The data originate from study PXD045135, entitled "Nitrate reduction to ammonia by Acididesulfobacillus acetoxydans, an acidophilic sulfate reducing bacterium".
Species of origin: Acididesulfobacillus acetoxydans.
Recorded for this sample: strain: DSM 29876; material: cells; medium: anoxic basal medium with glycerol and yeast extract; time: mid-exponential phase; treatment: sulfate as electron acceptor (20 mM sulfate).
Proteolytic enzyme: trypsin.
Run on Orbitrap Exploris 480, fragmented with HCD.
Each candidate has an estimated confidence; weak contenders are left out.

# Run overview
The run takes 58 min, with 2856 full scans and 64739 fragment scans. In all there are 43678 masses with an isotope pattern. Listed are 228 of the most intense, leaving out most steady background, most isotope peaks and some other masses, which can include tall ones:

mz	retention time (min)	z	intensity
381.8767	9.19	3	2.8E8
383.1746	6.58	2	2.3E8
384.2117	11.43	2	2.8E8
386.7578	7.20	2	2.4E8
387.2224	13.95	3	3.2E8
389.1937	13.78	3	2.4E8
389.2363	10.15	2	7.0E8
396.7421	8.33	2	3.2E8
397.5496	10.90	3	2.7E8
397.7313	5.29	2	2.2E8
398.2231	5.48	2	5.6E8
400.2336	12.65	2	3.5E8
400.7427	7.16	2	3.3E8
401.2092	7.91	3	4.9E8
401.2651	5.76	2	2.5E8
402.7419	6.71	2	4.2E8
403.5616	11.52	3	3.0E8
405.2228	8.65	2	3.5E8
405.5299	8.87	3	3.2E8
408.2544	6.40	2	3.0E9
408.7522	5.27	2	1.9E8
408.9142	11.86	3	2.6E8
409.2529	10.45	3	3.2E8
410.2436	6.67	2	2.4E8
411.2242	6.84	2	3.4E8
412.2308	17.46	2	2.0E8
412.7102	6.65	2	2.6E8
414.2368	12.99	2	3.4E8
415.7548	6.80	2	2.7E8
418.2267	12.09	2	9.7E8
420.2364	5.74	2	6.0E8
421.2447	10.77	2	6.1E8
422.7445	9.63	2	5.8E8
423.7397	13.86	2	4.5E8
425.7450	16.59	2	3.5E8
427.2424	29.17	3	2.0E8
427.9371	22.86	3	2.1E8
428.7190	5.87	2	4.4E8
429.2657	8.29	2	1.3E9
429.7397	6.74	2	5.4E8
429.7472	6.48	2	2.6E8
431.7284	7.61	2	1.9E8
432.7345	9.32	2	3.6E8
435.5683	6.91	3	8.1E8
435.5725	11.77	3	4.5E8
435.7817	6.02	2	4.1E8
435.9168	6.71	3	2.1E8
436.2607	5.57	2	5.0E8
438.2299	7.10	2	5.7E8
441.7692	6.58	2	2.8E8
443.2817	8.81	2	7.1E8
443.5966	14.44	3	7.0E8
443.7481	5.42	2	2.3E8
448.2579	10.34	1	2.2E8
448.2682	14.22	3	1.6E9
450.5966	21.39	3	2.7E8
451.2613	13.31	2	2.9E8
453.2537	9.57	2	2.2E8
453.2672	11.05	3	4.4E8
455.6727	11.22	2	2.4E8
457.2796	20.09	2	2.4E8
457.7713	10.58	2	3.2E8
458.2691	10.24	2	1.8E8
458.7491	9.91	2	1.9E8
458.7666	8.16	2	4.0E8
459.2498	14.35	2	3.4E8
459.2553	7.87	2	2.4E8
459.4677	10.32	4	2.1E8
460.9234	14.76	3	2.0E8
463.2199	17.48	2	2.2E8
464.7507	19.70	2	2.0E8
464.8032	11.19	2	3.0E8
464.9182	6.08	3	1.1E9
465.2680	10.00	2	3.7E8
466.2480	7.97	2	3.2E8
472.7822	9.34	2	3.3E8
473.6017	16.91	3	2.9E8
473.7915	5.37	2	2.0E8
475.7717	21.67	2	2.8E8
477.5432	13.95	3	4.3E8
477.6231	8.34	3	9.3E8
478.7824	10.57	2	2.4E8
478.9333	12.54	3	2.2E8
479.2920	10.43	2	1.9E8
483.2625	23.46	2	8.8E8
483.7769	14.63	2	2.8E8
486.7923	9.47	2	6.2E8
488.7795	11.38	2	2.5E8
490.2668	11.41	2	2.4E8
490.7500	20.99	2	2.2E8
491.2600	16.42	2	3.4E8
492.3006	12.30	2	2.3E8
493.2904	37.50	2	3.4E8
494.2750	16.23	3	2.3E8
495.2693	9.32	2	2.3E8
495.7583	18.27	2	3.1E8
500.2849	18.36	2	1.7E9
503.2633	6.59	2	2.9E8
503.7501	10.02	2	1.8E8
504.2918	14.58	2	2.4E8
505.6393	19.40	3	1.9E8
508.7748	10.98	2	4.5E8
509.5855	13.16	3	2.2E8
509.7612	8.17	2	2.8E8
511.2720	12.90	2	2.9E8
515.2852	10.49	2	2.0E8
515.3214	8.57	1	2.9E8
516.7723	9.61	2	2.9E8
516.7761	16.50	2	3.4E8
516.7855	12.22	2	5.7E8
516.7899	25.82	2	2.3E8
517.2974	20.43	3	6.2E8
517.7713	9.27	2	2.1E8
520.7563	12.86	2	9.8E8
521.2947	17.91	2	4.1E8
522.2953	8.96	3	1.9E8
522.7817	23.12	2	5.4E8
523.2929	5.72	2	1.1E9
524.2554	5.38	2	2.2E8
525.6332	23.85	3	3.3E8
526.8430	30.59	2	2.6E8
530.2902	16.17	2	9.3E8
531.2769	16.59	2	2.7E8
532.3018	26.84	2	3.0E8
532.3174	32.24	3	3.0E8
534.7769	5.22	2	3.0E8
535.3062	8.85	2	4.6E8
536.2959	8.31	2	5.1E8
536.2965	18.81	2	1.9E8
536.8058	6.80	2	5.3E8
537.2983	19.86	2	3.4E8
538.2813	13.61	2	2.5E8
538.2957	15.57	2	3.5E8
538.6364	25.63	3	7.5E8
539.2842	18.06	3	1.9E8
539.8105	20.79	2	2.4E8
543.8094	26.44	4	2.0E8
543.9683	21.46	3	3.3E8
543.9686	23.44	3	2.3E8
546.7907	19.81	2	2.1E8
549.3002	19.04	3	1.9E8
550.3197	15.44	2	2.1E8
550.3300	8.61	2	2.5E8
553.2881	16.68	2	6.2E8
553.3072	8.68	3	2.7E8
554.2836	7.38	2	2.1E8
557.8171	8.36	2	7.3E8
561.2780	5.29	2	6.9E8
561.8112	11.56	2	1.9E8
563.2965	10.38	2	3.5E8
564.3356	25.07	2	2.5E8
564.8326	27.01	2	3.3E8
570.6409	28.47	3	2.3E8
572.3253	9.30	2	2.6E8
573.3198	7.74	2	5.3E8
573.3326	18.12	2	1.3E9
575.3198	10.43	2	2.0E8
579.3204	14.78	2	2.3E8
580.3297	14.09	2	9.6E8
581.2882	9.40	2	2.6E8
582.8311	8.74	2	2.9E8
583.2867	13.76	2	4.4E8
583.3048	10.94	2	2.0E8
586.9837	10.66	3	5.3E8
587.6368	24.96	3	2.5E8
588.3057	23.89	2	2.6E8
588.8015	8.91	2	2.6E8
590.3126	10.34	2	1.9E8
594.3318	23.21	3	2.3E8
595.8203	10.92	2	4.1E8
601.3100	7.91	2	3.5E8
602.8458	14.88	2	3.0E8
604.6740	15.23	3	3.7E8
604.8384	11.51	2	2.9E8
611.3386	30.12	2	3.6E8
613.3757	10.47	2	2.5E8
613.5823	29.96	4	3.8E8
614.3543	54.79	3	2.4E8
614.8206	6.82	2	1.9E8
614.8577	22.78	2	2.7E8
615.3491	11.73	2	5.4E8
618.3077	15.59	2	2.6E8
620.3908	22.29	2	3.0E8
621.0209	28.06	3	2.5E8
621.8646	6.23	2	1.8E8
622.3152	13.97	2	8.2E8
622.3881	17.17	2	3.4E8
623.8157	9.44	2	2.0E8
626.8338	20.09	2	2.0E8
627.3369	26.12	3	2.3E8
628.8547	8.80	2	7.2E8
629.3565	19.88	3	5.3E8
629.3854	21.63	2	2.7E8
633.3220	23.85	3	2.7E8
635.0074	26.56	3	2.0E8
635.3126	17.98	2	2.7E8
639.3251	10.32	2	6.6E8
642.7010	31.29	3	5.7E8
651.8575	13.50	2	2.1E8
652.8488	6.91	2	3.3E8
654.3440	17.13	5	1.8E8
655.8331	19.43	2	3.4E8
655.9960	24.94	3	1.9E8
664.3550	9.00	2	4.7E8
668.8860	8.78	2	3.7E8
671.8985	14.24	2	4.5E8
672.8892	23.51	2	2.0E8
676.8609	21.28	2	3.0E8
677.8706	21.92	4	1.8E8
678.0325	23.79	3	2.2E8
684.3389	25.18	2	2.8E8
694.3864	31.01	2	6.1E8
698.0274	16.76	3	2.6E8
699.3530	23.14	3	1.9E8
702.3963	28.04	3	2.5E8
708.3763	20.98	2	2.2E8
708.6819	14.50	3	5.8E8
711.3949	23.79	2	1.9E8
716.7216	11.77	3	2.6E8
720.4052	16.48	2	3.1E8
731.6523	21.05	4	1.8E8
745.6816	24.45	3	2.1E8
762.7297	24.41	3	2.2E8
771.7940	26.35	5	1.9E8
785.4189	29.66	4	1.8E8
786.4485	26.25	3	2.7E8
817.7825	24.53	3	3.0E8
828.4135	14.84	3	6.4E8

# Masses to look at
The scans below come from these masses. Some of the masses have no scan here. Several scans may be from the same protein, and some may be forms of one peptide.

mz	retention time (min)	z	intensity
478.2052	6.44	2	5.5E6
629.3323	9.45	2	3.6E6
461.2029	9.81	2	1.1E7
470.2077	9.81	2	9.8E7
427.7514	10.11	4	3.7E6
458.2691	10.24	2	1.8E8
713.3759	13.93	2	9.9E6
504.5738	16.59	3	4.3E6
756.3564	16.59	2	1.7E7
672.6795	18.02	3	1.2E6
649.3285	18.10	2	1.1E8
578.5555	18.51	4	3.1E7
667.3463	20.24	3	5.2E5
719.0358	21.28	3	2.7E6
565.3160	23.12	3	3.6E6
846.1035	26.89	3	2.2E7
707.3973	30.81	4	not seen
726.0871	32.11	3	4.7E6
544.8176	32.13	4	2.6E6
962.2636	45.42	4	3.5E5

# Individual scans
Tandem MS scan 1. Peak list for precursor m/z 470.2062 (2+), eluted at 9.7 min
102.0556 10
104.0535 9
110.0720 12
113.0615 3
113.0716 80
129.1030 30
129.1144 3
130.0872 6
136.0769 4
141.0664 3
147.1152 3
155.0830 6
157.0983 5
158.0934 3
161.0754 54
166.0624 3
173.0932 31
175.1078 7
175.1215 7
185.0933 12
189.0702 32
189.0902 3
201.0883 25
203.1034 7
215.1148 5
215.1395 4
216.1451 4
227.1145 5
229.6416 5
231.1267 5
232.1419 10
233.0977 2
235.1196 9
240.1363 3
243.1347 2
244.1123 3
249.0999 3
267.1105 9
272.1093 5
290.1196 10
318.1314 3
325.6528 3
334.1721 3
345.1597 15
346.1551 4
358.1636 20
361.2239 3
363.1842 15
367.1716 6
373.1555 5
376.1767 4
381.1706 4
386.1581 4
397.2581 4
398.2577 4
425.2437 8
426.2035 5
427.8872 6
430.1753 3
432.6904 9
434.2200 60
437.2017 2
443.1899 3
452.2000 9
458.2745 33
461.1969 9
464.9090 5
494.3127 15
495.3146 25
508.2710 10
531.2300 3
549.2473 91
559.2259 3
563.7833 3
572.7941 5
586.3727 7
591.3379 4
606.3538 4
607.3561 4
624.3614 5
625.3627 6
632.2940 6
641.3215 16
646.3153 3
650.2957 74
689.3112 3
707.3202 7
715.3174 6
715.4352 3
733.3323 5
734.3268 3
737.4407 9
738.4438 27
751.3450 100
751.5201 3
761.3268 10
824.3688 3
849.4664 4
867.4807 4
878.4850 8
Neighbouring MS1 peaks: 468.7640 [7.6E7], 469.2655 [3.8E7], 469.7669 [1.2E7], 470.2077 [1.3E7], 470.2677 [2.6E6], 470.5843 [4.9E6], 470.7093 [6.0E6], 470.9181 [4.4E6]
Best candidate: GMTTDAMGR, high, 99%
From: Serine hydroxymethyltransferase (glyA, A0A8S0W6D0)
Fragment matches:
m/z 104.0535: immonium M
m/z 129.1144: immonium R
m/z 158.0934: y1-NH3
m/z 161.0754: a2
m/z 175.1078: TT-CO internal
m/z 175.1215: y1
m/z 185.0933: TT-H2O internal
m/z 189.0702: b2
m/z 203.1034: TT internal
m/z 215.1148: y2-NH3
m/z 232.1419: y2
m/z 233.0977: MT internal
m/z 272.1093: b3-H2O
m/z 290.1196: b3
m/z 318.1314: TTD internal
m/z 325.6528: y6++
m/z 346.1551: y3-NH3
m/z 363.1842: y3
m/z 367.1716: y7-H2O++
m/z 373.1555: b4-H2O
m/z 376.1767: y7++
m/z 432.6904: y8-H2O++
m/z 434.2200: y4
m/z 461.1969: p-H2O++
m/z 549.2473: y5
m/z 559.2259: b6-H2O
m/z 650.2957: y6
m/z 733.3323: y7-H2O
m/z 751.3450: y7
Likely interfering peptide: KHEHYEKPSVR (3+, m/z 470.58): y3 361.2239, y4 458.2745, y5 586.3727, b6 824.3688

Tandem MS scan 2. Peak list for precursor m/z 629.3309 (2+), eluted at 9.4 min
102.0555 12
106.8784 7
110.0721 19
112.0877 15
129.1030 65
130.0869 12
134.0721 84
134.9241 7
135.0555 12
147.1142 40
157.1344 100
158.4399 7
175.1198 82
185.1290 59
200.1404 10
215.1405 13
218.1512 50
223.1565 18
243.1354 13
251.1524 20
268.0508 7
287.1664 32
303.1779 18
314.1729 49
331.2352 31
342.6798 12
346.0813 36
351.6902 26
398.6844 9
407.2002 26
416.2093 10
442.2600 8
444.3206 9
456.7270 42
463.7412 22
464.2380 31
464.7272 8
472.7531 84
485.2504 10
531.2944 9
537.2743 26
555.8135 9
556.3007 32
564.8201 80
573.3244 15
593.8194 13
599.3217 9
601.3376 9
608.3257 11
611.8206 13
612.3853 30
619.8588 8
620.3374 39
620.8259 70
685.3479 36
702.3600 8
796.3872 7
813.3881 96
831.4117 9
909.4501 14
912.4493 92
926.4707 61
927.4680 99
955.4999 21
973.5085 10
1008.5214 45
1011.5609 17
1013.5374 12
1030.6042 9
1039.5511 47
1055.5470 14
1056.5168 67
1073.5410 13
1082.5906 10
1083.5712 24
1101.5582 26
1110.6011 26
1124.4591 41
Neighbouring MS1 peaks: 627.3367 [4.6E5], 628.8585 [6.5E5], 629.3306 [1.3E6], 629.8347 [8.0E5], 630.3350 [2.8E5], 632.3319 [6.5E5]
Best candidate: AIELEENRQR, fairly high, 90%
From: Serine hydroxymethyltransferase (glyA, A0A8S0W6D0)
Fragment matches:
m/z 102.0555: immonium E
m/z 112.0877: immonium R-NH3
m/z 157.1344: a2
m/z 175.1198: y1
m/z 185.1290: b2
m/z 215.1405: IE-CO internal
m/z 243.1354: IE internal
m/z 303.1779: y2
m/z 314.1729: b3
m/z 342.6798: y5-H2O++
m/z 351.6902: y5++
m/z 407.2002: y6-H2O++
m/z 416.2093: y6++
m/z 442.2600: y3-NH3
m/z 463.7412: y7-H2O++
m/z 464.2380: y7-NH3++
m/z 472.7531: y7++
m/z 537.2743: y8++
m/z 556.3007: b5
m/z 573.3244: y4
m/z 593.8194: y9++
m/z 620.3374: p-H2O++
m/z 620.8259: p-NH3++
m/z 685.3479: b6
m/z 702.3600: y5
m/z 831.4117: y6
m/z 927.4680: y7-NH3
m/z 955.4999: b8
m/z 1056.5168: y8-NH3
m/z 1073.5410: y8
Likely interfering peptide: ARQEAQEIIAK (2+, m/z 628.86): y1 147.1142, y2 218.1512, y3 331.2352, y4 444.3206, b4 485.2504, b7 813.3881, b8 926.4707, b10 1110.6011

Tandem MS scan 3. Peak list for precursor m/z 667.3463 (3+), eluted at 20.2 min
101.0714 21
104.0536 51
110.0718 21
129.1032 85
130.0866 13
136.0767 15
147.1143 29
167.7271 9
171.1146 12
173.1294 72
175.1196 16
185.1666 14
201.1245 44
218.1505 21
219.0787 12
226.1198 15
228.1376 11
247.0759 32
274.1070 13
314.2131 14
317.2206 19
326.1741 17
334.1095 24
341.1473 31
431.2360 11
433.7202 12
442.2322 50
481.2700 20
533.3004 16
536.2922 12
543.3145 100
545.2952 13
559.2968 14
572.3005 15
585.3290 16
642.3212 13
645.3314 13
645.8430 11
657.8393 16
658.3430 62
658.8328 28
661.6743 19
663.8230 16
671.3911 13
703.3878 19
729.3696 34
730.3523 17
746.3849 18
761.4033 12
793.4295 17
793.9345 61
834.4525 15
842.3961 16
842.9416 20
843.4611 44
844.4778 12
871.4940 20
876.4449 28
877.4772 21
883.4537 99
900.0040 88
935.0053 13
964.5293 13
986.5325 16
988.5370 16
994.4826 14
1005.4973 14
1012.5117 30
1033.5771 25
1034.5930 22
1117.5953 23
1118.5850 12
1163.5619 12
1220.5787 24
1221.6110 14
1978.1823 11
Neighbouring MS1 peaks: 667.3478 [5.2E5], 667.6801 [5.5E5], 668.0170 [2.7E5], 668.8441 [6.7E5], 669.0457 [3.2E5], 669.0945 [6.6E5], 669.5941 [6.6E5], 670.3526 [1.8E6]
Best candidate: MDSIKKWVEPQDPEVAK, high, 99%
From: Serine hydroxymethyltransferase (glyA, A0A8S0W6D0)
Fragment matches:
m/z 101.0714: immonium Q
m/z 104.0536: immonium M
m/z 129.1032: y1-H2O
m/z 130.0866: y1-NH3
m/z 147.1143: y1
m/z 171.1146: VA internal
m/z 201.1245: y2-NH3
m/z 218.1505: y2
m/z 219.0787: a2
m/z 226.1198: PQ internal
m/z 247.0759: b2
m/z 317.2206: y3
m/z 326.1741: VEP internal
m/z 334.1095: b3
m/z 341.1473: PQD internal
m/z 433.7202: y8-NH3++
m/z 442.2322: y8++
m/z 543.3145: y5
m/z 559.2968: b9++
m/z 585.3290: y15+++
m/z 658.3430: y6
m/z 661.6743: p-NH3+++
m/z 703.3878: b6
m/z 729.3696: b12++
m/z 842.3961: b14++
m/z 877.4772: y15++
m/z 883.4537: y8
m/z 935.0053: y16++
m/z 988.5370: b8
m/z 994.4826: y9-H2O
m/z 1012.5117: y9
m/z 1117.5953: b9

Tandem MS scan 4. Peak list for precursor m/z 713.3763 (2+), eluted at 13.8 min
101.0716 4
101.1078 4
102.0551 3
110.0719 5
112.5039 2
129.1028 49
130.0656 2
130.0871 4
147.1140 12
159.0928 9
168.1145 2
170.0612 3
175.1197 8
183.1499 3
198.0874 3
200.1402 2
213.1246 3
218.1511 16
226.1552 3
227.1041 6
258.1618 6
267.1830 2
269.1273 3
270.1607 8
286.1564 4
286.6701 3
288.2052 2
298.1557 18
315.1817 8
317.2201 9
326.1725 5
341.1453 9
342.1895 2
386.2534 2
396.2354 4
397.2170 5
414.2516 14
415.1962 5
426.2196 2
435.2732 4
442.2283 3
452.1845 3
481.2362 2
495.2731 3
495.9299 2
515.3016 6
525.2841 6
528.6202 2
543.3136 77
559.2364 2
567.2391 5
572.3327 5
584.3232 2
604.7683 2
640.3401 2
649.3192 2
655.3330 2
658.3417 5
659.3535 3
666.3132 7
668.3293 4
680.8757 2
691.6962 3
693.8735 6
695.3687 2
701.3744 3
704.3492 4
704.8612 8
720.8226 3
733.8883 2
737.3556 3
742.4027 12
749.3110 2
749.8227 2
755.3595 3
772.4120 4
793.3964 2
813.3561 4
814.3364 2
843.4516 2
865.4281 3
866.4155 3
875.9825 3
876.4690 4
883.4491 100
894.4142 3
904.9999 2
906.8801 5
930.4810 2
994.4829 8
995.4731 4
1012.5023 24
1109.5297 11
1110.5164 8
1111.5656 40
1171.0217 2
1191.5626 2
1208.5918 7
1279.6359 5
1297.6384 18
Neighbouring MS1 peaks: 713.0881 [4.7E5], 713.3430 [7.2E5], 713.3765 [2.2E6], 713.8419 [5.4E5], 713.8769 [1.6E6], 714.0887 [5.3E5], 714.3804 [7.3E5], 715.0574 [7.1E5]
Compared with scan 3, the neutral mass is about 574.28 Da lighter. Shared peaks include scan 3's y1, y2, y3, y5, y6, y8, y8++ and y9. Moved by the same mass: that scan's b8 to 414.2516 (b3 here).
Best candidate: KWVEPQDPEVAK, high, 99%
From: Serine hydroxymethyltransferase (glyA, A0A8S0W6D0)
Fragment matches:
m/z 101.0716: immonium Q
m/z 101.1078: a1
m/z 102.0551: immonium E
m/z 129.1028: y1-H2O
m/z 130.0871: y1-NH3
m/z 147.1140: y1
m/z 159.0928: immonium W
m/z 200.1402: y2-H2O
m/z 218.1511: y2
m/z 227.1041: EP internal
m/z 258.1618: WV-CO internal
m/z 286.1564: WV internal
m/z 298.1557: b2-NH3
m/z 315.1817: b2
m/z 317.2201: y3
m/z 326.1725: VEP internal
m/z 341.1453: PQD internal
m/z 386.2534: a3
m/z 396.2354: b3-H2O
m/z 397.2170: b3-NH3
m/z 414.2516: b3
m/z 415.1962: WVE internal
m/z 442.2283: y8++
m/z 525.2841: b4-H2O
m/z 543.3136: y5
m/z 567.2391: PQDPE internal
m/z 640.3401: b5
m/z 649.3192: y11++
m/z 658.3417: y6
m/z 666.3132: PQDPEV internal
m/z 704.8612: p-NH3++
m/z 865.4281: b7-H2O
m/z 866.4155: b7-NH3
m/z 883.4491: y8
m/z 994.4829: y9-H2O
m/z 995.4731: y9-NH3
m/z 1012.5023: y9
m/z 1109.5297: b9
m/z 1111.5656: y10
m/z 1191.5626: b10-NH3
m/z 1208.5918: b10
m/z 1279.6359: b11
m/z 1297.6384: y11

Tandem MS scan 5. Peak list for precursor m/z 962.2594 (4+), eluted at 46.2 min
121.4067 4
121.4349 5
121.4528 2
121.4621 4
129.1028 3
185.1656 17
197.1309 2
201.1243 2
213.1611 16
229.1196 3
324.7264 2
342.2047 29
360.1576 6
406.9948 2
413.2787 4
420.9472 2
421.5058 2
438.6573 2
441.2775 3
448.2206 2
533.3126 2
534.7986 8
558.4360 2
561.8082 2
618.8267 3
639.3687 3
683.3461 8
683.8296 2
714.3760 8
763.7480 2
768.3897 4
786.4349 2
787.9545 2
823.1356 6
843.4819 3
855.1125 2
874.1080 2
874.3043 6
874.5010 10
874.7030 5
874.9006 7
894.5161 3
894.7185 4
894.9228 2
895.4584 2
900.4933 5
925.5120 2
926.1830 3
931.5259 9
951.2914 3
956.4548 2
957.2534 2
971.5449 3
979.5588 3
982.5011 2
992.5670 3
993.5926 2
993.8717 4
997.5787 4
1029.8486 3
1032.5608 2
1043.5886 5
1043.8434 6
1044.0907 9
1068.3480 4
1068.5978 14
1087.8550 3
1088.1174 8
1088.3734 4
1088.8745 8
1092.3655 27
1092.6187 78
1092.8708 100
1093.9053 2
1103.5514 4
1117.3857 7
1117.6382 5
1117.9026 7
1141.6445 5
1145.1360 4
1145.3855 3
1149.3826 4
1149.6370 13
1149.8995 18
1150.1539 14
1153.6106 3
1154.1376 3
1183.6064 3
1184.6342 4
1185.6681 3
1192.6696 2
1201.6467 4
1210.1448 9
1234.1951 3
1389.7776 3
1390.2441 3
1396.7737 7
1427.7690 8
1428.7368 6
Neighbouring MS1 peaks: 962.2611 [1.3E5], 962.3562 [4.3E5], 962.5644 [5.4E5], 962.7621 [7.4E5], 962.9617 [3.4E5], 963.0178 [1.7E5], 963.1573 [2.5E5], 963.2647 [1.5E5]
Best candidate: GLSGKDAEHILDEIGITVNKNTIPFDPAGPNVTSGIR, fairly high, 90%
From: Serine hydroxymethyltransferase (glyA, A0A8S0W6D0)
Fragment matches:
m/z 448.2206: b9++
m/z 533.3126: y5
m/z 534.7986: y11++
m/z 618.8267: b12++
m/z 683.3461: b13++
m/z 714.3760: y14++
m/z 768.3897: b15++
m/z 843.4819: y8
m/z 900.4933: y9
m/z 971.5449: y10
m/z 1068.5978: y11
m/z 1153.6106: b22++
m/z 1183.6064: y12
m/z 1184.6342: y23++
m/z 1201.6467: b23-NH3++
m/z 1210.1448: b23++
m/z 1427.7690: y14

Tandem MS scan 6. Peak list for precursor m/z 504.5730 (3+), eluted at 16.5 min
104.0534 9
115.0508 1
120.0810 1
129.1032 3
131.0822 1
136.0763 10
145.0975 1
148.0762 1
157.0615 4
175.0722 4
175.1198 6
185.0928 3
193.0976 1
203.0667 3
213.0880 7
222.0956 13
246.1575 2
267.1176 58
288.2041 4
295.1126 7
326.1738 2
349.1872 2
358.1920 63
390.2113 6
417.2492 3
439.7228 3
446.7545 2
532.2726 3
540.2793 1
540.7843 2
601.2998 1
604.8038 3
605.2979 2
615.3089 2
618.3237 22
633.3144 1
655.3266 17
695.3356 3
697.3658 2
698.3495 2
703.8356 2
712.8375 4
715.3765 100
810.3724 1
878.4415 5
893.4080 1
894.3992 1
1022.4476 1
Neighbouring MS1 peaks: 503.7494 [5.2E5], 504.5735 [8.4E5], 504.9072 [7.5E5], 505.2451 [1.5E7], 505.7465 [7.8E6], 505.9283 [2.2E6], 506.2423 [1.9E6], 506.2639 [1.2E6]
Best candidate: SDTERIDYDEIR, high, 99%
From: Serine hydroxymethyltransferase (glyA, A0A8S0W6D0)
Fragment matches:
m/z 136.0763: immonium Y
m/z 175.0722: a2
m/z 175.1198: y1
m/z 203.0667: b2
m/z 288.2041: y2
m/z 417.2492: y3
m/z 532.2726: y4
m/z 540.2793: y8++
m/z 540.7843: y8++ 13C
m/z 604.8038: y9++
m/z 655.3266: y10++
m/z 695.3356: y5
m/z 703.8356: y11-H2O++
m/z 712.8375: y11++
m/z 810.3724: y6
Likely interfering peptide: MYPDLSQR (2+, m/z 505.24): b2 295.1126, y3 390.2113, y5 618.3237, y6 715.3765, y7 878.4415

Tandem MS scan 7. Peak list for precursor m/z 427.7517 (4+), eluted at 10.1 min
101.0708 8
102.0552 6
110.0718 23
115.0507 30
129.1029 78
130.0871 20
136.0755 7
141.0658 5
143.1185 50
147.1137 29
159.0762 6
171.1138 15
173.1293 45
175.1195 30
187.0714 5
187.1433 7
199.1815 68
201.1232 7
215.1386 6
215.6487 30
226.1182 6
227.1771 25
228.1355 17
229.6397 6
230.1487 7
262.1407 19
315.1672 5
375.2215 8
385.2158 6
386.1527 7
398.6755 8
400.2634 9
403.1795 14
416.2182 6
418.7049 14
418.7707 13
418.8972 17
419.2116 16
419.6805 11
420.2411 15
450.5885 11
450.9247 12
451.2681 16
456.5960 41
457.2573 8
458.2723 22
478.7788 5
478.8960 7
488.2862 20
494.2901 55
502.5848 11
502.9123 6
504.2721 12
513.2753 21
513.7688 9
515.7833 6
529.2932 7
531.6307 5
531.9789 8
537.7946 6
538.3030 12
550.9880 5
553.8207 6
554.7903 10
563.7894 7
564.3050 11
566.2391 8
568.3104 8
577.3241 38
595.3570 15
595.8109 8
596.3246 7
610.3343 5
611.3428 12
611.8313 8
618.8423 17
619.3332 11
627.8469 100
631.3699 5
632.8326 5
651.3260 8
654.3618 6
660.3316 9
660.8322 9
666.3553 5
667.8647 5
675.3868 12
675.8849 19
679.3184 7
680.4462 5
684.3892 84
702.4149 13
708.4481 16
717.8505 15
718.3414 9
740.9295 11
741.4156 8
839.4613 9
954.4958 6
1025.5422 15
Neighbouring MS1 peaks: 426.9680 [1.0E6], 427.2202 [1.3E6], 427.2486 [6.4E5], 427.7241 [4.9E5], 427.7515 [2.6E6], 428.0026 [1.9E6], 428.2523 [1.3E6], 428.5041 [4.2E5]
Best candidate: GGLILTKADHAQKIDK, high, 99%
From: Serine hydroxymethyltransferase (glyA, A0A8S0W6D0)
Fragment matches:
m/z 101.0708: immonium Q
m/z 110.0718: immonium H
m/z 115.0507: b2
m/z 129.1029: y1-H2O
m/z 130.0871: y1-NH3
m/z 143.1185: GL-CO internal
m/z 147.1137: y1
m/z 159.0762: AD-CO internal
m/z 171.1138: GL internal
m/z 187.0714: AD internal
m/z 187.1433: LT-CO internal
m/z 199.1815: LI-CO internal
m/z 215.1386: LT internal
m/z 227.1771: LI internal
m/z 228.1355: b3
m/z 230.1487: TK internal
m/z 262.1407: y2
m/z 315.1672: KAD internal
m/z 375.2215: y3
m/z 385.2158: y10+++
m/z 416.2182: TKAD internal
m/z 418.8972: y11+++
m/z 420.2411: y7++
m/z 456.5960: y12+++
m/z 494.2901: y13+++
m/z 504.2721: y9-H2O++
m/z 513.2753: y9++
m/z 531.9789: y14+++
m/z 550.9880: y15+++
m/z 568.3104: y10-H2O++
m/z 577.3241: y10++
m/z 618.8423: y11-H2O++
m/z 619.3332: y11-NH3++
m/z 627.8469: y11++
m/z 631.3699: y5
m/z 675.3868: y12-H2O++
m/z 675.8849: y12-NH3++
m/z 684.3892: y12++
m/z 702.4149: y6
m/z 740.9295: y13++
m/z 839.4613: y7
m/z 954.4958: y8
m/z 1025.5422: y9

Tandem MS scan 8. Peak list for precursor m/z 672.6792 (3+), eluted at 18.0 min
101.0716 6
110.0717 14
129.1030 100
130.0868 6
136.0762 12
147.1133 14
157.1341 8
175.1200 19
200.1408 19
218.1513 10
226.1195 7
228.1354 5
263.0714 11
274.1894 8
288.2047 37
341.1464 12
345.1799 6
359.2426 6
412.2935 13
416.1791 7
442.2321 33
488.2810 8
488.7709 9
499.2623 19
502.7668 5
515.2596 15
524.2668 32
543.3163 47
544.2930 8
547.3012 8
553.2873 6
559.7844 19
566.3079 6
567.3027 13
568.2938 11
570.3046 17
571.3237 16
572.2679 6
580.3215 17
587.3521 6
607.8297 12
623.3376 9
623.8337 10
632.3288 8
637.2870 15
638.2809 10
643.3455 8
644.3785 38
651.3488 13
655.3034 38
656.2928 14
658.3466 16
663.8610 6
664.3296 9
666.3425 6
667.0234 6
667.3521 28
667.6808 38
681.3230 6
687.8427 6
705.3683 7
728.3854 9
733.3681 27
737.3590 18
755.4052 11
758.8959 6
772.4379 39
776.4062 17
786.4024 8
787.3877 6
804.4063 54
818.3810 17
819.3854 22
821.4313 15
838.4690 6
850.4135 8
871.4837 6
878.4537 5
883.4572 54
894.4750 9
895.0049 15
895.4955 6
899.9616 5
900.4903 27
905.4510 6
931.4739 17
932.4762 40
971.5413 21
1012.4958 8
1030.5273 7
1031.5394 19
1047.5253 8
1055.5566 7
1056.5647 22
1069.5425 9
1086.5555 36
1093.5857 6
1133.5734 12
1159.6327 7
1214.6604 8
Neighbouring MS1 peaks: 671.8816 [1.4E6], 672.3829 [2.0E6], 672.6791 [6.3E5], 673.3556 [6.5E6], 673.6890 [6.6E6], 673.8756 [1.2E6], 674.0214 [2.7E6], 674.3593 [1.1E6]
Compared with scan 3, this peptide measures about 16.00 Da heavier. The peaks in common include scan 3's y1, y2, y5, y6, y8, y8++ and y9. Moved by the same mass, divided by the ion's charge: scan 3's b2 to 263.0714, b9 to 1133.5734, b12++ to 737.3590, b14++ to 850.4135.
Best candidate: M(+15.99)DSIKKWVEPQDPEVAK, high, 99%
From: Serine hydroxymethyltransferase (glyA, A0A8S0W6D0)
Fragment matches:
m/z 101.0716: immonium Q
m/z 129.1030: y1-H2O
m/z 130.0868: y1-NH3
m/z 147.1133: y1
m/z 200.1408: y2-H2O
m/z 218.1513: y2
m/z 263.0714: b2
m/z 442.2321: y8++
m/z 502.7668: b8++
m/z 543.3163: y5
m/z 651.3488: p-CH4SO+++
m/z 658.3466: y6
m/z 737.3590: b12++
m/z 786.4024: y7
m/z 850.4135: b14++
m/z 883.4572: y8
m/z 905.4510: b7
m/z 1012.4958: y9
m/z 1133.5734: b9
Likely interfering peptide: RVGADAYAKDAQQGVELAR (3+, m/z 673.35): y1 175.1200, y3 359.2426, b5 499.2623, b6 570.3046, y5 587.3521, y6 644.3785, b7 733.3681, y7 772.4379, b8 804.4063, y8 900.4903, b10 1047.5253, y10 1086.5555, y11 1214.6604

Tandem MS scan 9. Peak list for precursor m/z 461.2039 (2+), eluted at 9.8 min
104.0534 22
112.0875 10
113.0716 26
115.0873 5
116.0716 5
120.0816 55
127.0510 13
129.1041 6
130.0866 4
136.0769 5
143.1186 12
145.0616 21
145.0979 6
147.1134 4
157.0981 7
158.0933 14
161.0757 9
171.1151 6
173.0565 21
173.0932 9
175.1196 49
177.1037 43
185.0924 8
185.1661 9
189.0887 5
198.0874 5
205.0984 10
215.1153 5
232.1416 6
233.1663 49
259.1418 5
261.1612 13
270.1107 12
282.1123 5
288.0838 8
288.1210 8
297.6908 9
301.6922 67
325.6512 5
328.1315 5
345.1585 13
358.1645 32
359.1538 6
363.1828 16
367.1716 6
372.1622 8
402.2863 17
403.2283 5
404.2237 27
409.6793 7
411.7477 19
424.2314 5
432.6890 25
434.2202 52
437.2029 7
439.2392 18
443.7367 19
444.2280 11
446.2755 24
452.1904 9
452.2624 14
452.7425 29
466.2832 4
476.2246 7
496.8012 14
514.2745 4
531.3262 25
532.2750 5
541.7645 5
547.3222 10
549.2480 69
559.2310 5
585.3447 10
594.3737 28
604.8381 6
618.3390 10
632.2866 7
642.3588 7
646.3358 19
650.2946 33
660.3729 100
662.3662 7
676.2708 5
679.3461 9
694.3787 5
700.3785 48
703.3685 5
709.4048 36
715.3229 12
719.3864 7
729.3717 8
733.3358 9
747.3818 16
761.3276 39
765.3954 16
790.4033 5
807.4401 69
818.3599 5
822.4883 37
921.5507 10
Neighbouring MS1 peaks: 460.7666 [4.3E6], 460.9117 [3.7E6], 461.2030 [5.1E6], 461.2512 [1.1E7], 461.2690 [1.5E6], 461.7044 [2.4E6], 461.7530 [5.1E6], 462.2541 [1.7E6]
Best candidate: no peptide assigned

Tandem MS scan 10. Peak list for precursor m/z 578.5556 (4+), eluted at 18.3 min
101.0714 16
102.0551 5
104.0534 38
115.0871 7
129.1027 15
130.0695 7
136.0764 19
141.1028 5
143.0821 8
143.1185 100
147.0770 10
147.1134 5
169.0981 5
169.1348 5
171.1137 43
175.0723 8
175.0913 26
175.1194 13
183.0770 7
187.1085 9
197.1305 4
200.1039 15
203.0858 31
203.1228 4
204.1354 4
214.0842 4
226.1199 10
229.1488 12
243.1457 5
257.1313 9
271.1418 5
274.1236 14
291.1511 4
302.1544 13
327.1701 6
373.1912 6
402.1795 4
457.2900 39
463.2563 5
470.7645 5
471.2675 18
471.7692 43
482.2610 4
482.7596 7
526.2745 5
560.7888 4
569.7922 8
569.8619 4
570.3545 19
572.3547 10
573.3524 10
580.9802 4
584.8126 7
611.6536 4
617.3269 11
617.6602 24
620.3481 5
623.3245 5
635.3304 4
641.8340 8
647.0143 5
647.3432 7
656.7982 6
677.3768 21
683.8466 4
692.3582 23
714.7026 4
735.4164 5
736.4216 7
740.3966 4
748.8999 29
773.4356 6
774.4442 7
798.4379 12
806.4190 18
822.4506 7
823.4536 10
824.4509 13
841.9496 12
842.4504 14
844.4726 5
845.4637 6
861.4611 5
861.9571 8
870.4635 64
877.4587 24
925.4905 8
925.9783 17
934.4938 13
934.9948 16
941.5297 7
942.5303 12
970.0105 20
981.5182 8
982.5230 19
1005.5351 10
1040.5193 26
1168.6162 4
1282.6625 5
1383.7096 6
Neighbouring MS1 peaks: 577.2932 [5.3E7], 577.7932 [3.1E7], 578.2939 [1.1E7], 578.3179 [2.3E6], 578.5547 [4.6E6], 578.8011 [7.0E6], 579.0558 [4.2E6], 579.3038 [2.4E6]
Best candidate: AVMAAQGSVLTNKYAEGYPGKR, high, 99%
From: Serine hydroxymethyltransferase (glyA, A0A8S0W6D0)
Fragment matches:
m/z 101.0714: immonium Q
m/z 102.0551: immonium E
m/z 104.0534: immonium M
m/z 115.0871: AA-CO internal
m/z 136.0764: immonium Y
m/z 143.0821: AA internal
m/z 143.1185: a2
m/z 169.0981: SV-H2O internal
m/z 171.1137: b2
m/z 175.0913: MA-CO internal
m/z 175.1194: y1
m/z 187.1085: SV internal
m/z 200.1039: AQ internal
m/z 203.0858: MA internal
m/z 229.1488: y4++
m/z 243.1457: NK internal
m/z 271.1418: AAQ internal
m/z 274.1236: MAA internal
m/z 302.1544: b3
m/z 373.1912: b4
m/z 402.1795: MAAQ internal
m/z 457.2900: y4
m/z 584.8126: y10++
m/z 620.3481: y5
m/z 623.3245: y17+++
m/z 641.8340: y11++
m/z 647.0143: y18+++
m/z 647.3432: y18+++ 13C
m/z 677.3768: y6
m/z 683.8466: y12-NH3++
m/z 692.3582: y12++
m/z 748.8999: y13++
m/z 798.4379: y14++
m/z 806.4190: y7
m/z 841.9496: y15++
m/z 842.4504: y15++ 13C
m/z 861.4611: y16-H2O++
m/z 861.9571: y16-NH3++
m/z 870.4635: y16++
m/z 877.4587: y8
m/z 925.4905: y17-H2O++
m/z 925.9783: y17-NH3++
m/z 934.4938: y17++
m/z 934.9948: y17++ 13C
m/z 970.0105: y18++
m/z 1005.5351: y19++
m/z 1040.5193: y9
m/z 1168.6162: y10
m/z 1282.6625: y11
m/z 1383.7096: y12

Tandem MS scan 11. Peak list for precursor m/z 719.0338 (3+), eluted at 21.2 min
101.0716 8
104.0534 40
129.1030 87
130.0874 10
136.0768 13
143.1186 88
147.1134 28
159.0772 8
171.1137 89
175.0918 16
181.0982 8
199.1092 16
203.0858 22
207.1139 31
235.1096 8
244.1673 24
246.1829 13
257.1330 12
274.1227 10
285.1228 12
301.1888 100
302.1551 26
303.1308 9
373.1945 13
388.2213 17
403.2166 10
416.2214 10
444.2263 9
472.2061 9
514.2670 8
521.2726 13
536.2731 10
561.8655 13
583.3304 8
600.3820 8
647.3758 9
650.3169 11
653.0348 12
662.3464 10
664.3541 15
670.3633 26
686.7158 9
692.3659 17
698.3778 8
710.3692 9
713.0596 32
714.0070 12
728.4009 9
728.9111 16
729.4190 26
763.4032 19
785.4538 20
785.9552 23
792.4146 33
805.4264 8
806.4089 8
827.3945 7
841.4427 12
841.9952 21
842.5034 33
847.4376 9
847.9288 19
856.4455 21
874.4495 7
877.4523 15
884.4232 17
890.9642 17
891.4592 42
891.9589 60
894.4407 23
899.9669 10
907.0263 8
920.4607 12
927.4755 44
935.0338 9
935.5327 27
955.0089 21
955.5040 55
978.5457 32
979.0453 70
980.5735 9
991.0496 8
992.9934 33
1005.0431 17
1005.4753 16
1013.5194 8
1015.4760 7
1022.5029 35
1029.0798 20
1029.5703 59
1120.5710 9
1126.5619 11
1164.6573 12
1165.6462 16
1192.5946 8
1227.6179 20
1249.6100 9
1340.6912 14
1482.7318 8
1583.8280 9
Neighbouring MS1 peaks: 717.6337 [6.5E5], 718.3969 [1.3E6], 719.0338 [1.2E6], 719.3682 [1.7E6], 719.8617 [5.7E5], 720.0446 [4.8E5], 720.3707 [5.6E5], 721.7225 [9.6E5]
Compared with scan 10, the neutral mass is about 156.11 Da lighter. Shared peaks include that scan's b2, b3 and b4. Shifted by that mass: scan 10's y6 to 521.2726 (y5 here), y7 to 650.3169 (y6 here), y9 to 884.4232 (y8 here), y11 to 1126.5619 (y10 here), y12 to 1227.6179 (y11 here).
Best candidate: AVMAAQGSVLTNKYAEGYPGK, high, 99%
From: Serine hydroxymethyltransferase (glyA, A0A8S0W6D0)
Fragment matches:
m/z 101.0716: immonium Q
m/z 104.0534: immonium M
m/z 129.1030: y1-H2O
m/z 130.0874: y1-NH3
m/z 136.0768: immonium Y
m/z 143.1186: a2
m/z 147.1134: y1
m/z 171.1137: b2
m/z 274.1227: MAA internal
m/z 301.1888: y3
m/z 302.1551: b3
m/z 373.1945: b4
m/z 444.2263: b5
m/z 521.2726: y5
m/z 650.3169: y6
m/z 662.3464: y12-NH3++
m/z 792.4146: y15++
m/z 847.4376: y16-H2O++
m/z 847.9288: y16-NH3++
m/z 856.4455: y16++
m/z 884.4232: y8
m/z 891.9589: y17++
m/z 927.4755: y18++
m/z 992.9934: y19++
m/z 1126.5619: y10
m/z 1227.6179: y11
m/z 1340.6912: y12
m/z 1583.8280: y15

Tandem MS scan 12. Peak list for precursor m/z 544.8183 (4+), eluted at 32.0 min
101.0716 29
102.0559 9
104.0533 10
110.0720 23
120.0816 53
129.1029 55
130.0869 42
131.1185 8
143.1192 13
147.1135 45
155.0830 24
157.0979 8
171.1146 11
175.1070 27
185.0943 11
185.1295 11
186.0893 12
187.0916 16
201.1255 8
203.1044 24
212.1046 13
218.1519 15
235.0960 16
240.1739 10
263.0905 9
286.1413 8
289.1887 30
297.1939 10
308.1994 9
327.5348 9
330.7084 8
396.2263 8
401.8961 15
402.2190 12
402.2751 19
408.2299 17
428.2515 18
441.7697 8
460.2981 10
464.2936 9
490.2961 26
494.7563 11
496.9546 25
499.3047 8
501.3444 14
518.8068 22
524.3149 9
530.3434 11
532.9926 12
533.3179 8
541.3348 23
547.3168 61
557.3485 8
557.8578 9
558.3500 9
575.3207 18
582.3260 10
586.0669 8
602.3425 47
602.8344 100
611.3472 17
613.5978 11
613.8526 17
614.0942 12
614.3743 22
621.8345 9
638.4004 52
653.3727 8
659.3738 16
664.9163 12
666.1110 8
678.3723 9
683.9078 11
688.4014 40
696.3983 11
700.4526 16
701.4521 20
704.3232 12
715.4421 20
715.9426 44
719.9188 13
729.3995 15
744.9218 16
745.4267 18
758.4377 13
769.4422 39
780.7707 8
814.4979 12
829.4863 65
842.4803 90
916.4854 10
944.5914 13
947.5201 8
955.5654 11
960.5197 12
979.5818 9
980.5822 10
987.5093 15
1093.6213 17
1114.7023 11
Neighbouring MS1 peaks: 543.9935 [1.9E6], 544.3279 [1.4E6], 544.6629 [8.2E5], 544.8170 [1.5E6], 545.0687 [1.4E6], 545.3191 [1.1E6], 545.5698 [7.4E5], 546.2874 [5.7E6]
Best candidate: IDKAIFPGIQGGPLMHVIAAK, high, 99%
From: Serine hydroxymethyltransferase (glyA, A0A8S0W6D0)
Fragment matches:
m/z 101.0716: immonium Q
m/z 104.0533: immonium M
m/z 110.0720: immonium H
m/z 120.0816: immonium F
m/z 129.1029: y1-H2O
m/z 130.0869: y1-NH3
m/z 143.1192: GI-CO internal
m/z 147.1135: y1
m/z 155.0830: PG internal
m/z 171.1146: GI internal
m/z 185.1295: AI internal
m/z 186.0893: QG internal
m/z 201.1255: a2
m/z 212.1046: GGP internal
m/z 218.1519: y2
m/z 289.1887: y3
m/z 396.2263: PGIQ internal
m/z 402.2751: y4
m/z 428.2515: b4
m/z 441.7697: y8++
m/z 490.2961: y9++
m/z 496.9546: y15+++
m/z 501.3444: y5
m/z 518.8068: y10++
m/z 524.3149: b5-NH3
m/z 533.3179: b10-H2O++
m/z 541.3348: b5
m/z 547.3168: y11++
m/z 602.8344: y12-NH3++
m/z 611.3472: y12++
m/z 638.4004: y6
m/z 659.3738: y13-NH3++
m/z 688.4014: b6
m/z 696.3983: y14++
m/z 744.9218: y15++
m/z 745.4267: y15++ 13C
m/z 769.4422: y7
m/z 842.4803: b8
m/z 955.5654: b9
m/z 979.5818: y9
m/z 980.5822: y9 13C
m/z 1093.6213: y11

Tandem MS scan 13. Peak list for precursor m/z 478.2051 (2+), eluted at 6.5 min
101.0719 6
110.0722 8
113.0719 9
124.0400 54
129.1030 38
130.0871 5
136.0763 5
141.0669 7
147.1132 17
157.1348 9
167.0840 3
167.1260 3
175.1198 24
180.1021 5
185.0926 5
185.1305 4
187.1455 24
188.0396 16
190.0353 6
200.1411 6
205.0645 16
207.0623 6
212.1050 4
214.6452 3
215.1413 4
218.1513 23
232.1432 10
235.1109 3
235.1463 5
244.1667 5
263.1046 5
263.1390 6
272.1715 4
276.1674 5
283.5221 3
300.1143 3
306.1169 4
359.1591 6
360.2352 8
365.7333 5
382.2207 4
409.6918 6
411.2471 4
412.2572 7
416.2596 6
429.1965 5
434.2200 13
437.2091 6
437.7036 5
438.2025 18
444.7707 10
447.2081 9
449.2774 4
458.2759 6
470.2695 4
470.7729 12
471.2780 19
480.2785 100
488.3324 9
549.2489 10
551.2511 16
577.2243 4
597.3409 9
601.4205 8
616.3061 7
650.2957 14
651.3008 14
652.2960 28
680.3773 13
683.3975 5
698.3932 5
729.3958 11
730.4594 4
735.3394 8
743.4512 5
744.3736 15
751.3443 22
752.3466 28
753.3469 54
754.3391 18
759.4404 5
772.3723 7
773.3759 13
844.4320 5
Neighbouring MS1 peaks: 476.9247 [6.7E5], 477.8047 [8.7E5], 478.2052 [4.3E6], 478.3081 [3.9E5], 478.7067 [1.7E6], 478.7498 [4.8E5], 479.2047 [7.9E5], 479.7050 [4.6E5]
Against scan 1, this peptide measures about 16.00 Da heavier. Recurring here: scan 1's y1, y2, y4, y5, y6 and y7. Moved by the same mass: that scan's b2 to 205.0645, b3 to 306.1169.
Best candidate: GM(+15.99)TTDAMGR, fairly high, 90%
From: Serine hydroxymethyltransferase (glyA, A0A8S0W6D0)
Fragment matches:
m/z 141.0669: b2-CH4SO
m/z 175.1198: y1
m/z 205.0645: b2
m/z 232.1432: y2
m/z 306.1169: b3
m/z 434.2200: y4
m/z 549.2489: y5
m/z 650.2957: y6
m/z 751.3443: y7

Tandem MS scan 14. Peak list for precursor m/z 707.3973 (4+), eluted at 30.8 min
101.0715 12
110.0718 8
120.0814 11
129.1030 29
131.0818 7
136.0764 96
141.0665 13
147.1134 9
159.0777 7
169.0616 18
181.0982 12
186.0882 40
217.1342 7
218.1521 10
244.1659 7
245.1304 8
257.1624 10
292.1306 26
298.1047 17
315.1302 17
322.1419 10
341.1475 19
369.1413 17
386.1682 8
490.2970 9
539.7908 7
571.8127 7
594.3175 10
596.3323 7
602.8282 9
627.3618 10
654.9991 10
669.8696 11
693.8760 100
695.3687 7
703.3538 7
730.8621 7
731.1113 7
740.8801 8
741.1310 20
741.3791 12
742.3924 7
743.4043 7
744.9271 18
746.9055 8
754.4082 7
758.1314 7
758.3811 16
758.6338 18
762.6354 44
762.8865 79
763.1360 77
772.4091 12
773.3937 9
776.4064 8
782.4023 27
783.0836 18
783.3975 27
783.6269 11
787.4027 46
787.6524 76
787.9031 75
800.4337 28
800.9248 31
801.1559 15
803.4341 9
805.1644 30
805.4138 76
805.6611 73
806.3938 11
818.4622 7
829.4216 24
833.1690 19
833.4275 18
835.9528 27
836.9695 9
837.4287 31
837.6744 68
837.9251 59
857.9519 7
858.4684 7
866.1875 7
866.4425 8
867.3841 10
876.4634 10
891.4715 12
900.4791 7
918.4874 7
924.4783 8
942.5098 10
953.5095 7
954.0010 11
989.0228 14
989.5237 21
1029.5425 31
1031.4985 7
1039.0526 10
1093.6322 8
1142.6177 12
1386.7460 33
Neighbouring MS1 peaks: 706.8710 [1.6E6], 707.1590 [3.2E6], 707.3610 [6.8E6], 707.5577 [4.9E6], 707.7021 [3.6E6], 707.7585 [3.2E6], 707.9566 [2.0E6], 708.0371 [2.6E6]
Compared with scan 12, this peptide measures about 650.32 Da heavier. Recurring here: that scan's y1, y2, y9++, y11 and y15++.
Best candidate: ADHAQKIDKAIFPGIQGGPLMHVIAAK, fairly high, 90%
From: Serine hydroxymethyltransferase (glyA, A0A8S0W6D0)
Fragment matches:
m/z 101.0715: immonium Q
m/z 110.0718: immonium H
m/z 120.0814: immonium F
m/z 129.1030: y1-H2O
m/z 147.1134: y1
m/z 159.0777: a2
m/z 169.0616: b2-H2O
m/z 218.1521: y2
m/z 490.2970: y9++
m/z 539.7908: b10++
m/z 596.3323: b11++
m/z 602.8282: y12-NH3++
m/z 669.8696: b12++
m/z 744.9271: y15++
m/z 746.9055: b14++
m/z 803.4341: b15++
m/z 818.4622: y16++
m/z 858.4684: b16-H2O++
m/z 989.5237: b9-H2O
m/z 1093.6322: y11
Likely interfering peptide: SAYQAGGVPFLSISDHTLTR (3+, m/z 707.36): b3 322.1419, y5 627.3618, y6 742.3924, y7 829.4216, y8 942.5098, y9 1029.5425, y12 1386.7460

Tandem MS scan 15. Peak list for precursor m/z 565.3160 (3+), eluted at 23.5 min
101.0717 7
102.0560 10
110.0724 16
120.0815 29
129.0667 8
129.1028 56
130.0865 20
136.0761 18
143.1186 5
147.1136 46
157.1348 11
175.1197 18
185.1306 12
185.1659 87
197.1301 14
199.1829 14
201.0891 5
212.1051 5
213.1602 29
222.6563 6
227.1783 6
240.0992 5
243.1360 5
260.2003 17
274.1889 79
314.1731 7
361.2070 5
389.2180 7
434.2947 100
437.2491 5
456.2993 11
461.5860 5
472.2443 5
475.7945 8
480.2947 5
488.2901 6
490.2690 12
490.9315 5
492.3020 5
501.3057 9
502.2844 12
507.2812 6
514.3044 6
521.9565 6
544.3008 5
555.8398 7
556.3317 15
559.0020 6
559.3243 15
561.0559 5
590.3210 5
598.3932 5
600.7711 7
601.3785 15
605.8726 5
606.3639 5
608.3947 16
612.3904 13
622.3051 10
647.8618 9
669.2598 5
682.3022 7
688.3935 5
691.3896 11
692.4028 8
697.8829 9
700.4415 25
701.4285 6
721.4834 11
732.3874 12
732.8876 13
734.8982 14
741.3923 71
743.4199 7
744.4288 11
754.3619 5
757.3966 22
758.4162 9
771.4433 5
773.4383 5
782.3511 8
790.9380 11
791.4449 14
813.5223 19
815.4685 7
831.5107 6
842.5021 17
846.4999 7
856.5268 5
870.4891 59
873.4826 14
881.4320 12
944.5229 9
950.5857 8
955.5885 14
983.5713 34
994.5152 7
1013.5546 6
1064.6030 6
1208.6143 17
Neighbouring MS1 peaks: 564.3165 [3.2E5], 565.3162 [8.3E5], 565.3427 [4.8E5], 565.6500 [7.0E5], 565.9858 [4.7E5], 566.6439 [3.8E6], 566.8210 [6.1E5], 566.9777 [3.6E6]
Best candidate: LVSGGTDNHLVLVDVR, high, 99%
From: Serine hydroxymethyltransferase (glyA, A0A8S0W6D0)
Fragment matches:
m/z 110.0724: immonium H
m/z 175.1197: y1
m/z 185.1659: a2
m/z 213.1602: b2
m/z 274.1889: y2
m/z 314.1731: VDV internal
m/z 389.2180: y3
m/z 475.7945: y8++
m/z 488.2901: y4
m/z 590.3210: y10++
m/z 601.3785: y5
m/z 697.8829: y13++
m/z 700.4415: y6
m/z 732.3874: y14-H2O++
m/z 732.8876: y14-NH3++
m/z 741.3923: y14++
m/z 790.9380: y15++
m/z 791.4449: y15++ 13C
m/z 813.5223: y7
m/z 881.4320: b9
m/z 950.5857: y8
m/z 994.5152: b10
m/z 1064.6030: y9

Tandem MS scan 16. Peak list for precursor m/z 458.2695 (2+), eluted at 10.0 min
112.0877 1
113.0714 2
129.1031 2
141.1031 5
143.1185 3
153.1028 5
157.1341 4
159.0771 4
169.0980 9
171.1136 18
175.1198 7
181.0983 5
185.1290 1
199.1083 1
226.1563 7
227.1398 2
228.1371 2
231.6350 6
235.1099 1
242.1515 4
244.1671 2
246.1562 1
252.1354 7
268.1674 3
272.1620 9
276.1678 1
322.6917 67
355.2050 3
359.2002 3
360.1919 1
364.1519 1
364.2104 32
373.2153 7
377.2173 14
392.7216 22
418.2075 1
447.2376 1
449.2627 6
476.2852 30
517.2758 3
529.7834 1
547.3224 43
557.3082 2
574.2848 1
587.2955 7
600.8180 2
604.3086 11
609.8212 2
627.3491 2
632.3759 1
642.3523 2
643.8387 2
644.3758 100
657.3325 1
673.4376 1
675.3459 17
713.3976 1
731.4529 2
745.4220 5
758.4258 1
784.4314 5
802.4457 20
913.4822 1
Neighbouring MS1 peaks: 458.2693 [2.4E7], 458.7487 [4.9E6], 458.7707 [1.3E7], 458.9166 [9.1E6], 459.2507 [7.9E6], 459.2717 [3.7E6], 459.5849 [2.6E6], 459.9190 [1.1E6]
Best candidate: LGTPAVTTR, high, 99%
From: Serine hydroxymethyltransferase (glyA, A0A8S0W6D0)
Fragment matches:
m/z 112.0877: immonium R-NH3
m/z 141.1031: PA-CO internal
m/z 143.1185: a2
m/z 153.1028: b2-H2O
m/z 159.0771: GT internal
m/z 169.0980: PA internal
m/z 171.1136: b2
m/z 175.1198: y1
m/z 181.0983: TP-H2O internal
m/z 199.1083: TP internal
m/z 244.1671: a3
m/z 268.1674: PAV internal
m/z 272.1620: b3
m/z 276.1678: y2
m/z 322.6917: y6++
m/z 360.1919: y3-NH3
m/z 364.2104: y7-H2O++
m/z 373.2153: y7++
m/z 377.2173: y3
m/z 392.7216: y8-H2O++
m/z 449.2627: p-H2O++
m/z 476.2852: y4
m/z 547.3224: y5
m/z 627.3491: y6-NH3
m/z 644.3758: y6
m/z 745.4220: y7
m/z 784.4314: y8-H2O
m/z 802.4457: y8
Likely interfering peptide: AGIASVENR (2+, m/z 458.75): b3 242.1515, y3 418.2075, y4 517.2758, y5 604.3086, y6 675.3459

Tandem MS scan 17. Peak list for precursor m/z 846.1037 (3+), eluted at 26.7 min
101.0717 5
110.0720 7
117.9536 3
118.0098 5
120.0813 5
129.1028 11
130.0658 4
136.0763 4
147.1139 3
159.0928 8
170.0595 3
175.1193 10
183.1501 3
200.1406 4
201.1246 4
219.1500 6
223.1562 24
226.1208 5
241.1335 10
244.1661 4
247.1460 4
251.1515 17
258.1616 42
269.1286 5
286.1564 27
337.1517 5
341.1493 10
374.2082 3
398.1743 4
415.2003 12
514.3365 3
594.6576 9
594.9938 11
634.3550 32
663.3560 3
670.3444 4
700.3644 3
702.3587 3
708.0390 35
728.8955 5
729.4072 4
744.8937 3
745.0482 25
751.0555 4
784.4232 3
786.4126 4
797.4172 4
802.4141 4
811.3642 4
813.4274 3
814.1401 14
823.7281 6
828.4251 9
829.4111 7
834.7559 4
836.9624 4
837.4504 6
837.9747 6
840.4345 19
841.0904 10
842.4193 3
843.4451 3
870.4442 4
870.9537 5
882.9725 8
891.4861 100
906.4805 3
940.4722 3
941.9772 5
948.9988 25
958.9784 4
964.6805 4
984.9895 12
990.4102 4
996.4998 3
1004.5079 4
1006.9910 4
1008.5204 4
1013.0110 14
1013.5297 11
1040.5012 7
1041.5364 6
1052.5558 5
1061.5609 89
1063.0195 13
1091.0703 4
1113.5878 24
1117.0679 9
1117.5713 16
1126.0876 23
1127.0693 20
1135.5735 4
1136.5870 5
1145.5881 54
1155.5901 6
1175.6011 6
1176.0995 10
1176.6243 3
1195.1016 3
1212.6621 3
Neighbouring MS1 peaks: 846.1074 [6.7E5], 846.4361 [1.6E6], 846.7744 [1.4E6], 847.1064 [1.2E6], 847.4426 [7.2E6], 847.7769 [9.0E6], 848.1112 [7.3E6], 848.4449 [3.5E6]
Best candidate: WVEPQDPEVAKAIELEENRQR, high, 99%
From: Serine hydroxymethyltransferase (glyA, A0A8S0W6D0)
Fragment matches:
m/z 101.0717: immonium Q
m/z 159.0928: immonium W
m/z 175.1193: y1
m/z 200.1406: AK internal
m/z 226.1208: PQ internal
m/z 258.1616: a2
m/z 286.1564: b2
m/z 341.1493: PQD internal
m/z 415.2003: b3
m/z 702.3587: y5
m/z 708.0390: y18+++
m/z 728.8955: y12++
m/z 751.0555: y19+++
m/z 840.4345: p-NH3+++
m/z 882.9725: y15-NH3++
m/z 891.4861: y15++
m/z 940.4722: y16-NH3++
m/z 948.9988: y16++
m/z 1004.5079: y17-NH3++
m/z 1013.0110: y17++
m/z 1052.5558: y18-H2O++
m/z 1061.5609: y18++
m/z 1117.0679: y19-H2O++
m/z 1117.5713: b19++
m/z 1126.0876: y19++
m/z 1175.6011: y20++
m/z 1176.0995: y20++ 13C

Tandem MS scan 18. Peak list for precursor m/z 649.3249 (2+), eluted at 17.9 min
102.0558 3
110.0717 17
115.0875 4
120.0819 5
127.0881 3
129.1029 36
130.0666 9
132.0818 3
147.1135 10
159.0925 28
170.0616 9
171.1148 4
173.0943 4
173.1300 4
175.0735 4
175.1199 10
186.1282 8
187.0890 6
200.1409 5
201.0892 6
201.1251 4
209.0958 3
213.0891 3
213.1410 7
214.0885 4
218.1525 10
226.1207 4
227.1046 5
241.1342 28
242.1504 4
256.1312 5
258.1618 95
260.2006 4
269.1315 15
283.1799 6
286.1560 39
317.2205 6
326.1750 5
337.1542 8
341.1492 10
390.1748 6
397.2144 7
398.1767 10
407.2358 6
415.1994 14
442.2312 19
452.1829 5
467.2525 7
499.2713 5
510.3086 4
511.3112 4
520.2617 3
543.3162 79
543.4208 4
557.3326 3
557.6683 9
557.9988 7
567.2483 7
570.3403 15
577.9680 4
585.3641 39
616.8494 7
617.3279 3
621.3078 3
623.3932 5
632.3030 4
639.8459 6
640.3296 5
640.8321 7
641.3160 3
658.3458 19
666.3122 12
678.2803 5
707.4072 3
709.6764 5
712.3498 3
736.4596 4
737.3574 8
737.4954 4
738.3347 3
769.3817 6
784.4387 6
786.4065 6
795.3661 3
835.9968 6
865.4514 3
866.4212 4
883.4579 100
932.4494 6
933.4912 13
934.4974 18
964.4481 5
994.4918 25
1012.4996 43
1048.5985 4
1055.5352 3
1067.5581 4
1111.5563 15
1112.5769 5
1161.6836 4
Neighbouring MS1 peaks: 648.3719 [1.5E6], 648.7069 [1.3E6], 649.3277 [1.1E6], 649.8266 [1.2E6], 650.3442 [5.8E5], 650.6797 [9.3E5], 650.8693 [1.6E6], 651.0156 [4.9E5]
Compared with scan 4, the neutral mass is about 128.10 Da lighter. The peaks in common include scan 4's y1, y2, y3, y5, y6, y8, y8++ and y9. Moved by the same mass: scan 4's b3 to 286.1560 (b2 here).
Best candidate: WVEPQDPEVAK, high, 99%
From: Serine hydroxymethyltransferase (glyA, A0A8S0W6D0)
Fragment matches:
m/z 102.0558: immonium E
m/z 129.1029: y1-H2O
m/z 147.1135: y1
m/z 159.0925: immonium W
m/z 171.1148: VA internal
m/z 200.1409: y2-H2O
m/z 201.1251: y2-NH3
m/z 213.0891: DP internal
m/z 218.1525: y2
m/z 226.1207: PQ internal
m/z 227.1046: EP internal
m/z 258.1618: a2
m/z 286.1560: b2
m/z 317.2205: y3
m/z 326.1750: VEP internal
m/z 341.1492: PQD internal
m/z 415.1994: b3
m/z 442.2312: y8++
m/z 543.3162: y5
m/z 640.3296: p-H2O++
m/z 640.8321: p-H2O++ 13C
m/z 641.3160: y6-NH3
m/z 658.3458: y6
m/z 666.3122: PQDPEV internal
m/z 769.3817: y7-NH3
m/z 786.4065: y7
m/z 865.4514: y8-H2O
m/z 866.4212: y8-NH3
m/z 883.4579: y8
m/z 994.4918: y9-H2O
m/z 1012.4996: y9

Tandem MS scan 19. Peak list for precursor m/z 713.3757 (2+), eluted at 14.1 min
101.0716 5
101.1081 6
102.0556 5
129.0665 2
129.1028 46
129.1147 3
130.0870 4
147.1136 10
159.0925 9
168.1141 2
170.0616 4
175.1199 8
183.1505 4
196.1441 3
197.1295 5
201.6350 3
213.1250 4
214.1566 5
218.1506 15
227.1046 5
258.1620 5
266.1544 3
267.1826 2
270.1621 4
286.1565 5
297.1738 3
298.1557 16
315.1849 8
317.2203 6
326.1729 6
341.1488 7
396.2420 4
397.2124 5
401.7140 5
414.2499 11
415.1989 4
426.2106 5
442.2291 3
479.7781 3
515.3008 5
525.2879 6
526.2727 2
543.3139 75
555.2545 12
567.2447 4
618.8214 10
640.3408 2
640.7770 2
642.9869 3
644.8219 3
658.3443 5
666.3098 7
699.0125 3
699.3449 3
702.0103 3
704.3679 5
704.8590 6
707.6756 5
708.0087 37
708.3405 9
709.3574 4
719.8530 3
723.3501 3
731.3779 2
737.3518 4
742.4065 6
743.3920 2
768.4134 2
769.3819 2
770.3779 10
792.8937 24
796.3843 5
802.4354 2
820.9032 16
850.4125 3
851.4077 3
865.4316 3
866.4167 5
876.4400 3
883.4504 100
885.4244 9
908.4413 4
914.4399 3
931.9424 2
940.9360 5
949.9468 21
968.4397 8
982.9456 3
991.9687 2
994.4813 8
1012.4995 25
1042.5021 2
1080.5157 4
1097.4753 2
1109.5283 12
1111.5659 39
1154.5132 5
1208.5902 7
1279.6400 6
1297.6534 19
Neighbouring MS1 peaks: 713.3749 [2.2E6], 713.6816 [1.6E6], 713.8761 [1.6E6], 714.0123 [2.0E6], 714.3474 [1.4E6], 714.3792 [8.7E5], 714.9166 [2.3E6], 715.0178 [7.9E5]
Same precursor as scan 4 and at about the same time. Shared peaks include that scan's y3, y5, y6, y8, y8++, y9, y10 and y11.
Best candidate: KWVEPQDPEVAK, high, 99%
From: Serine hydroxymethyltransferase (glyA, A0A8S0W6D0)
Fragment matches:
m/z 101.0716: immonium Q
m/z 101.1081: a1
m/z 102.0556: immonium E
m/z 129.1028: y1-H2O
m/z 130.0870: y1-NH3
m/z 147.1136: y1
m/z 159.0925: immonium W
m/z 218.1506: y2
m/z 227.1046: EP internal
m/z 258.1620: WV-CO internal
m/z 286.1565: WV internal
m/z 297.1738: b2-H2O
m/z 298.1557: b2-NH3
m/z 315.1849: b2
m/z 317.2203: y3
m/z 326.1729: VEP internal
m/z 341.1488: PQD internal
m/z 396.2420: b3-H2O
m/z 397.2124: PEVA internal
m/z 414.2499: b3
m/z 415.1989: WVE internal
m/z 442.2291: y8++
m/z 525.2879: b4-H2O
m/z 526.2727: b4-NH3
m/z 543.3139: y5
m/z 567.2447: PQDPE internal
m/z 640.3408: b5
m/z 658.3443: y6
m/z 666.3098: PQDPEV internal
m/z 704.3679: p-H2O++
m/z 704.8590: p-NH3++
m/z 768.4134: b6
m/z 769.3819: y7-NH3
m/z 865.4316: b7-H2O
m/z 866.4167: b7-NH3
m/z 883.4504: y8
m/z 994.4813: y9-H2O
m/z 1012.4995: y9
m/z 1109.5283: b9
m/z 1111.5659: y10
m/z 1208.5902: b10
m/z 1279.6400: b11
m/z 1297.6534: y11

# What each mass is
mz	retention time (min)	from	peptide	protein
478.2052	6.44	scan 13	GM(+15.99)TTDAMGR	glyA
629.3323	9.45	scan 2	AIELEENRQR	glyA
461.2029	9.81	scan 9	unassigned	-
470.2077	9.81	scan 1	GMTTDAMGR	glyA
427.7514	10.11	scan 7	GGLILTKADHAQKIDK	glyA
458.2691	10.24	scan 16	LGTPAVTTR	glyA
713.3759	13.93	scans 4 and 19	KWVEPQDPEVAK	glyA
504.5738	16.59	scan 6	SDTERIDYDEIR	glyA
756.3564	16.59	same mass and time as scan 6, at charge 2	SDTERIDYDEIR	glyA
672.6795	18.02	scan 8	M(+15.99)DSIKKWVEPQDPEVAK	glyA
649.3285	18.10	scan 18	WVEPQDPEVAK	glyA
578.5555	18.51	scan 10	AVMAAQGSVLTNKYAEGYPGKR	glyA
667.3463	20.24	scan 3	MDSIKKWVEPQDPEVAK	glyA
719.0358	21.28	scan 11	AVMAAQGSVLTNKYAEGYPGK	glyA
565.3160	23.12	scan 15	LVSGGTDNHLVLVDVR	glyA
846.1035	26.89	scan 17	WVEPQDPEVAKAIELEENRQR	glyA
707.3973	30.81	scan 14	ADHAQKIDKAIFPGIQGGPLMHVIAAK	glyA
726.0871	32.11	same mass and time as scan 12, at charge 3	IDKAIFPGIQGGPLMHVIAAK	glyA
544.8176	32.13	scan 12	IDKAIFPGIQGGPLMHVIAAK	glyA
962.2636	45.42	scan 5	GLSGKDAEHILDEIGITVNKNTIPFDPAGPNVTSGIR	glyA

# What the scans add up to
- Scans 1, 2, 3, 4, 5, 6, 7, 8, 10, 11, 12, 13, 14, 15, 16, 17, 18 and 19: 15 peptides of Serine hydroxymethyltransferase (glyA, A0A8S0W6D0). These scans cover residues 1-27, 42-63, 149-160, 237-270, 307-322 and 325-379 of its 418 residues.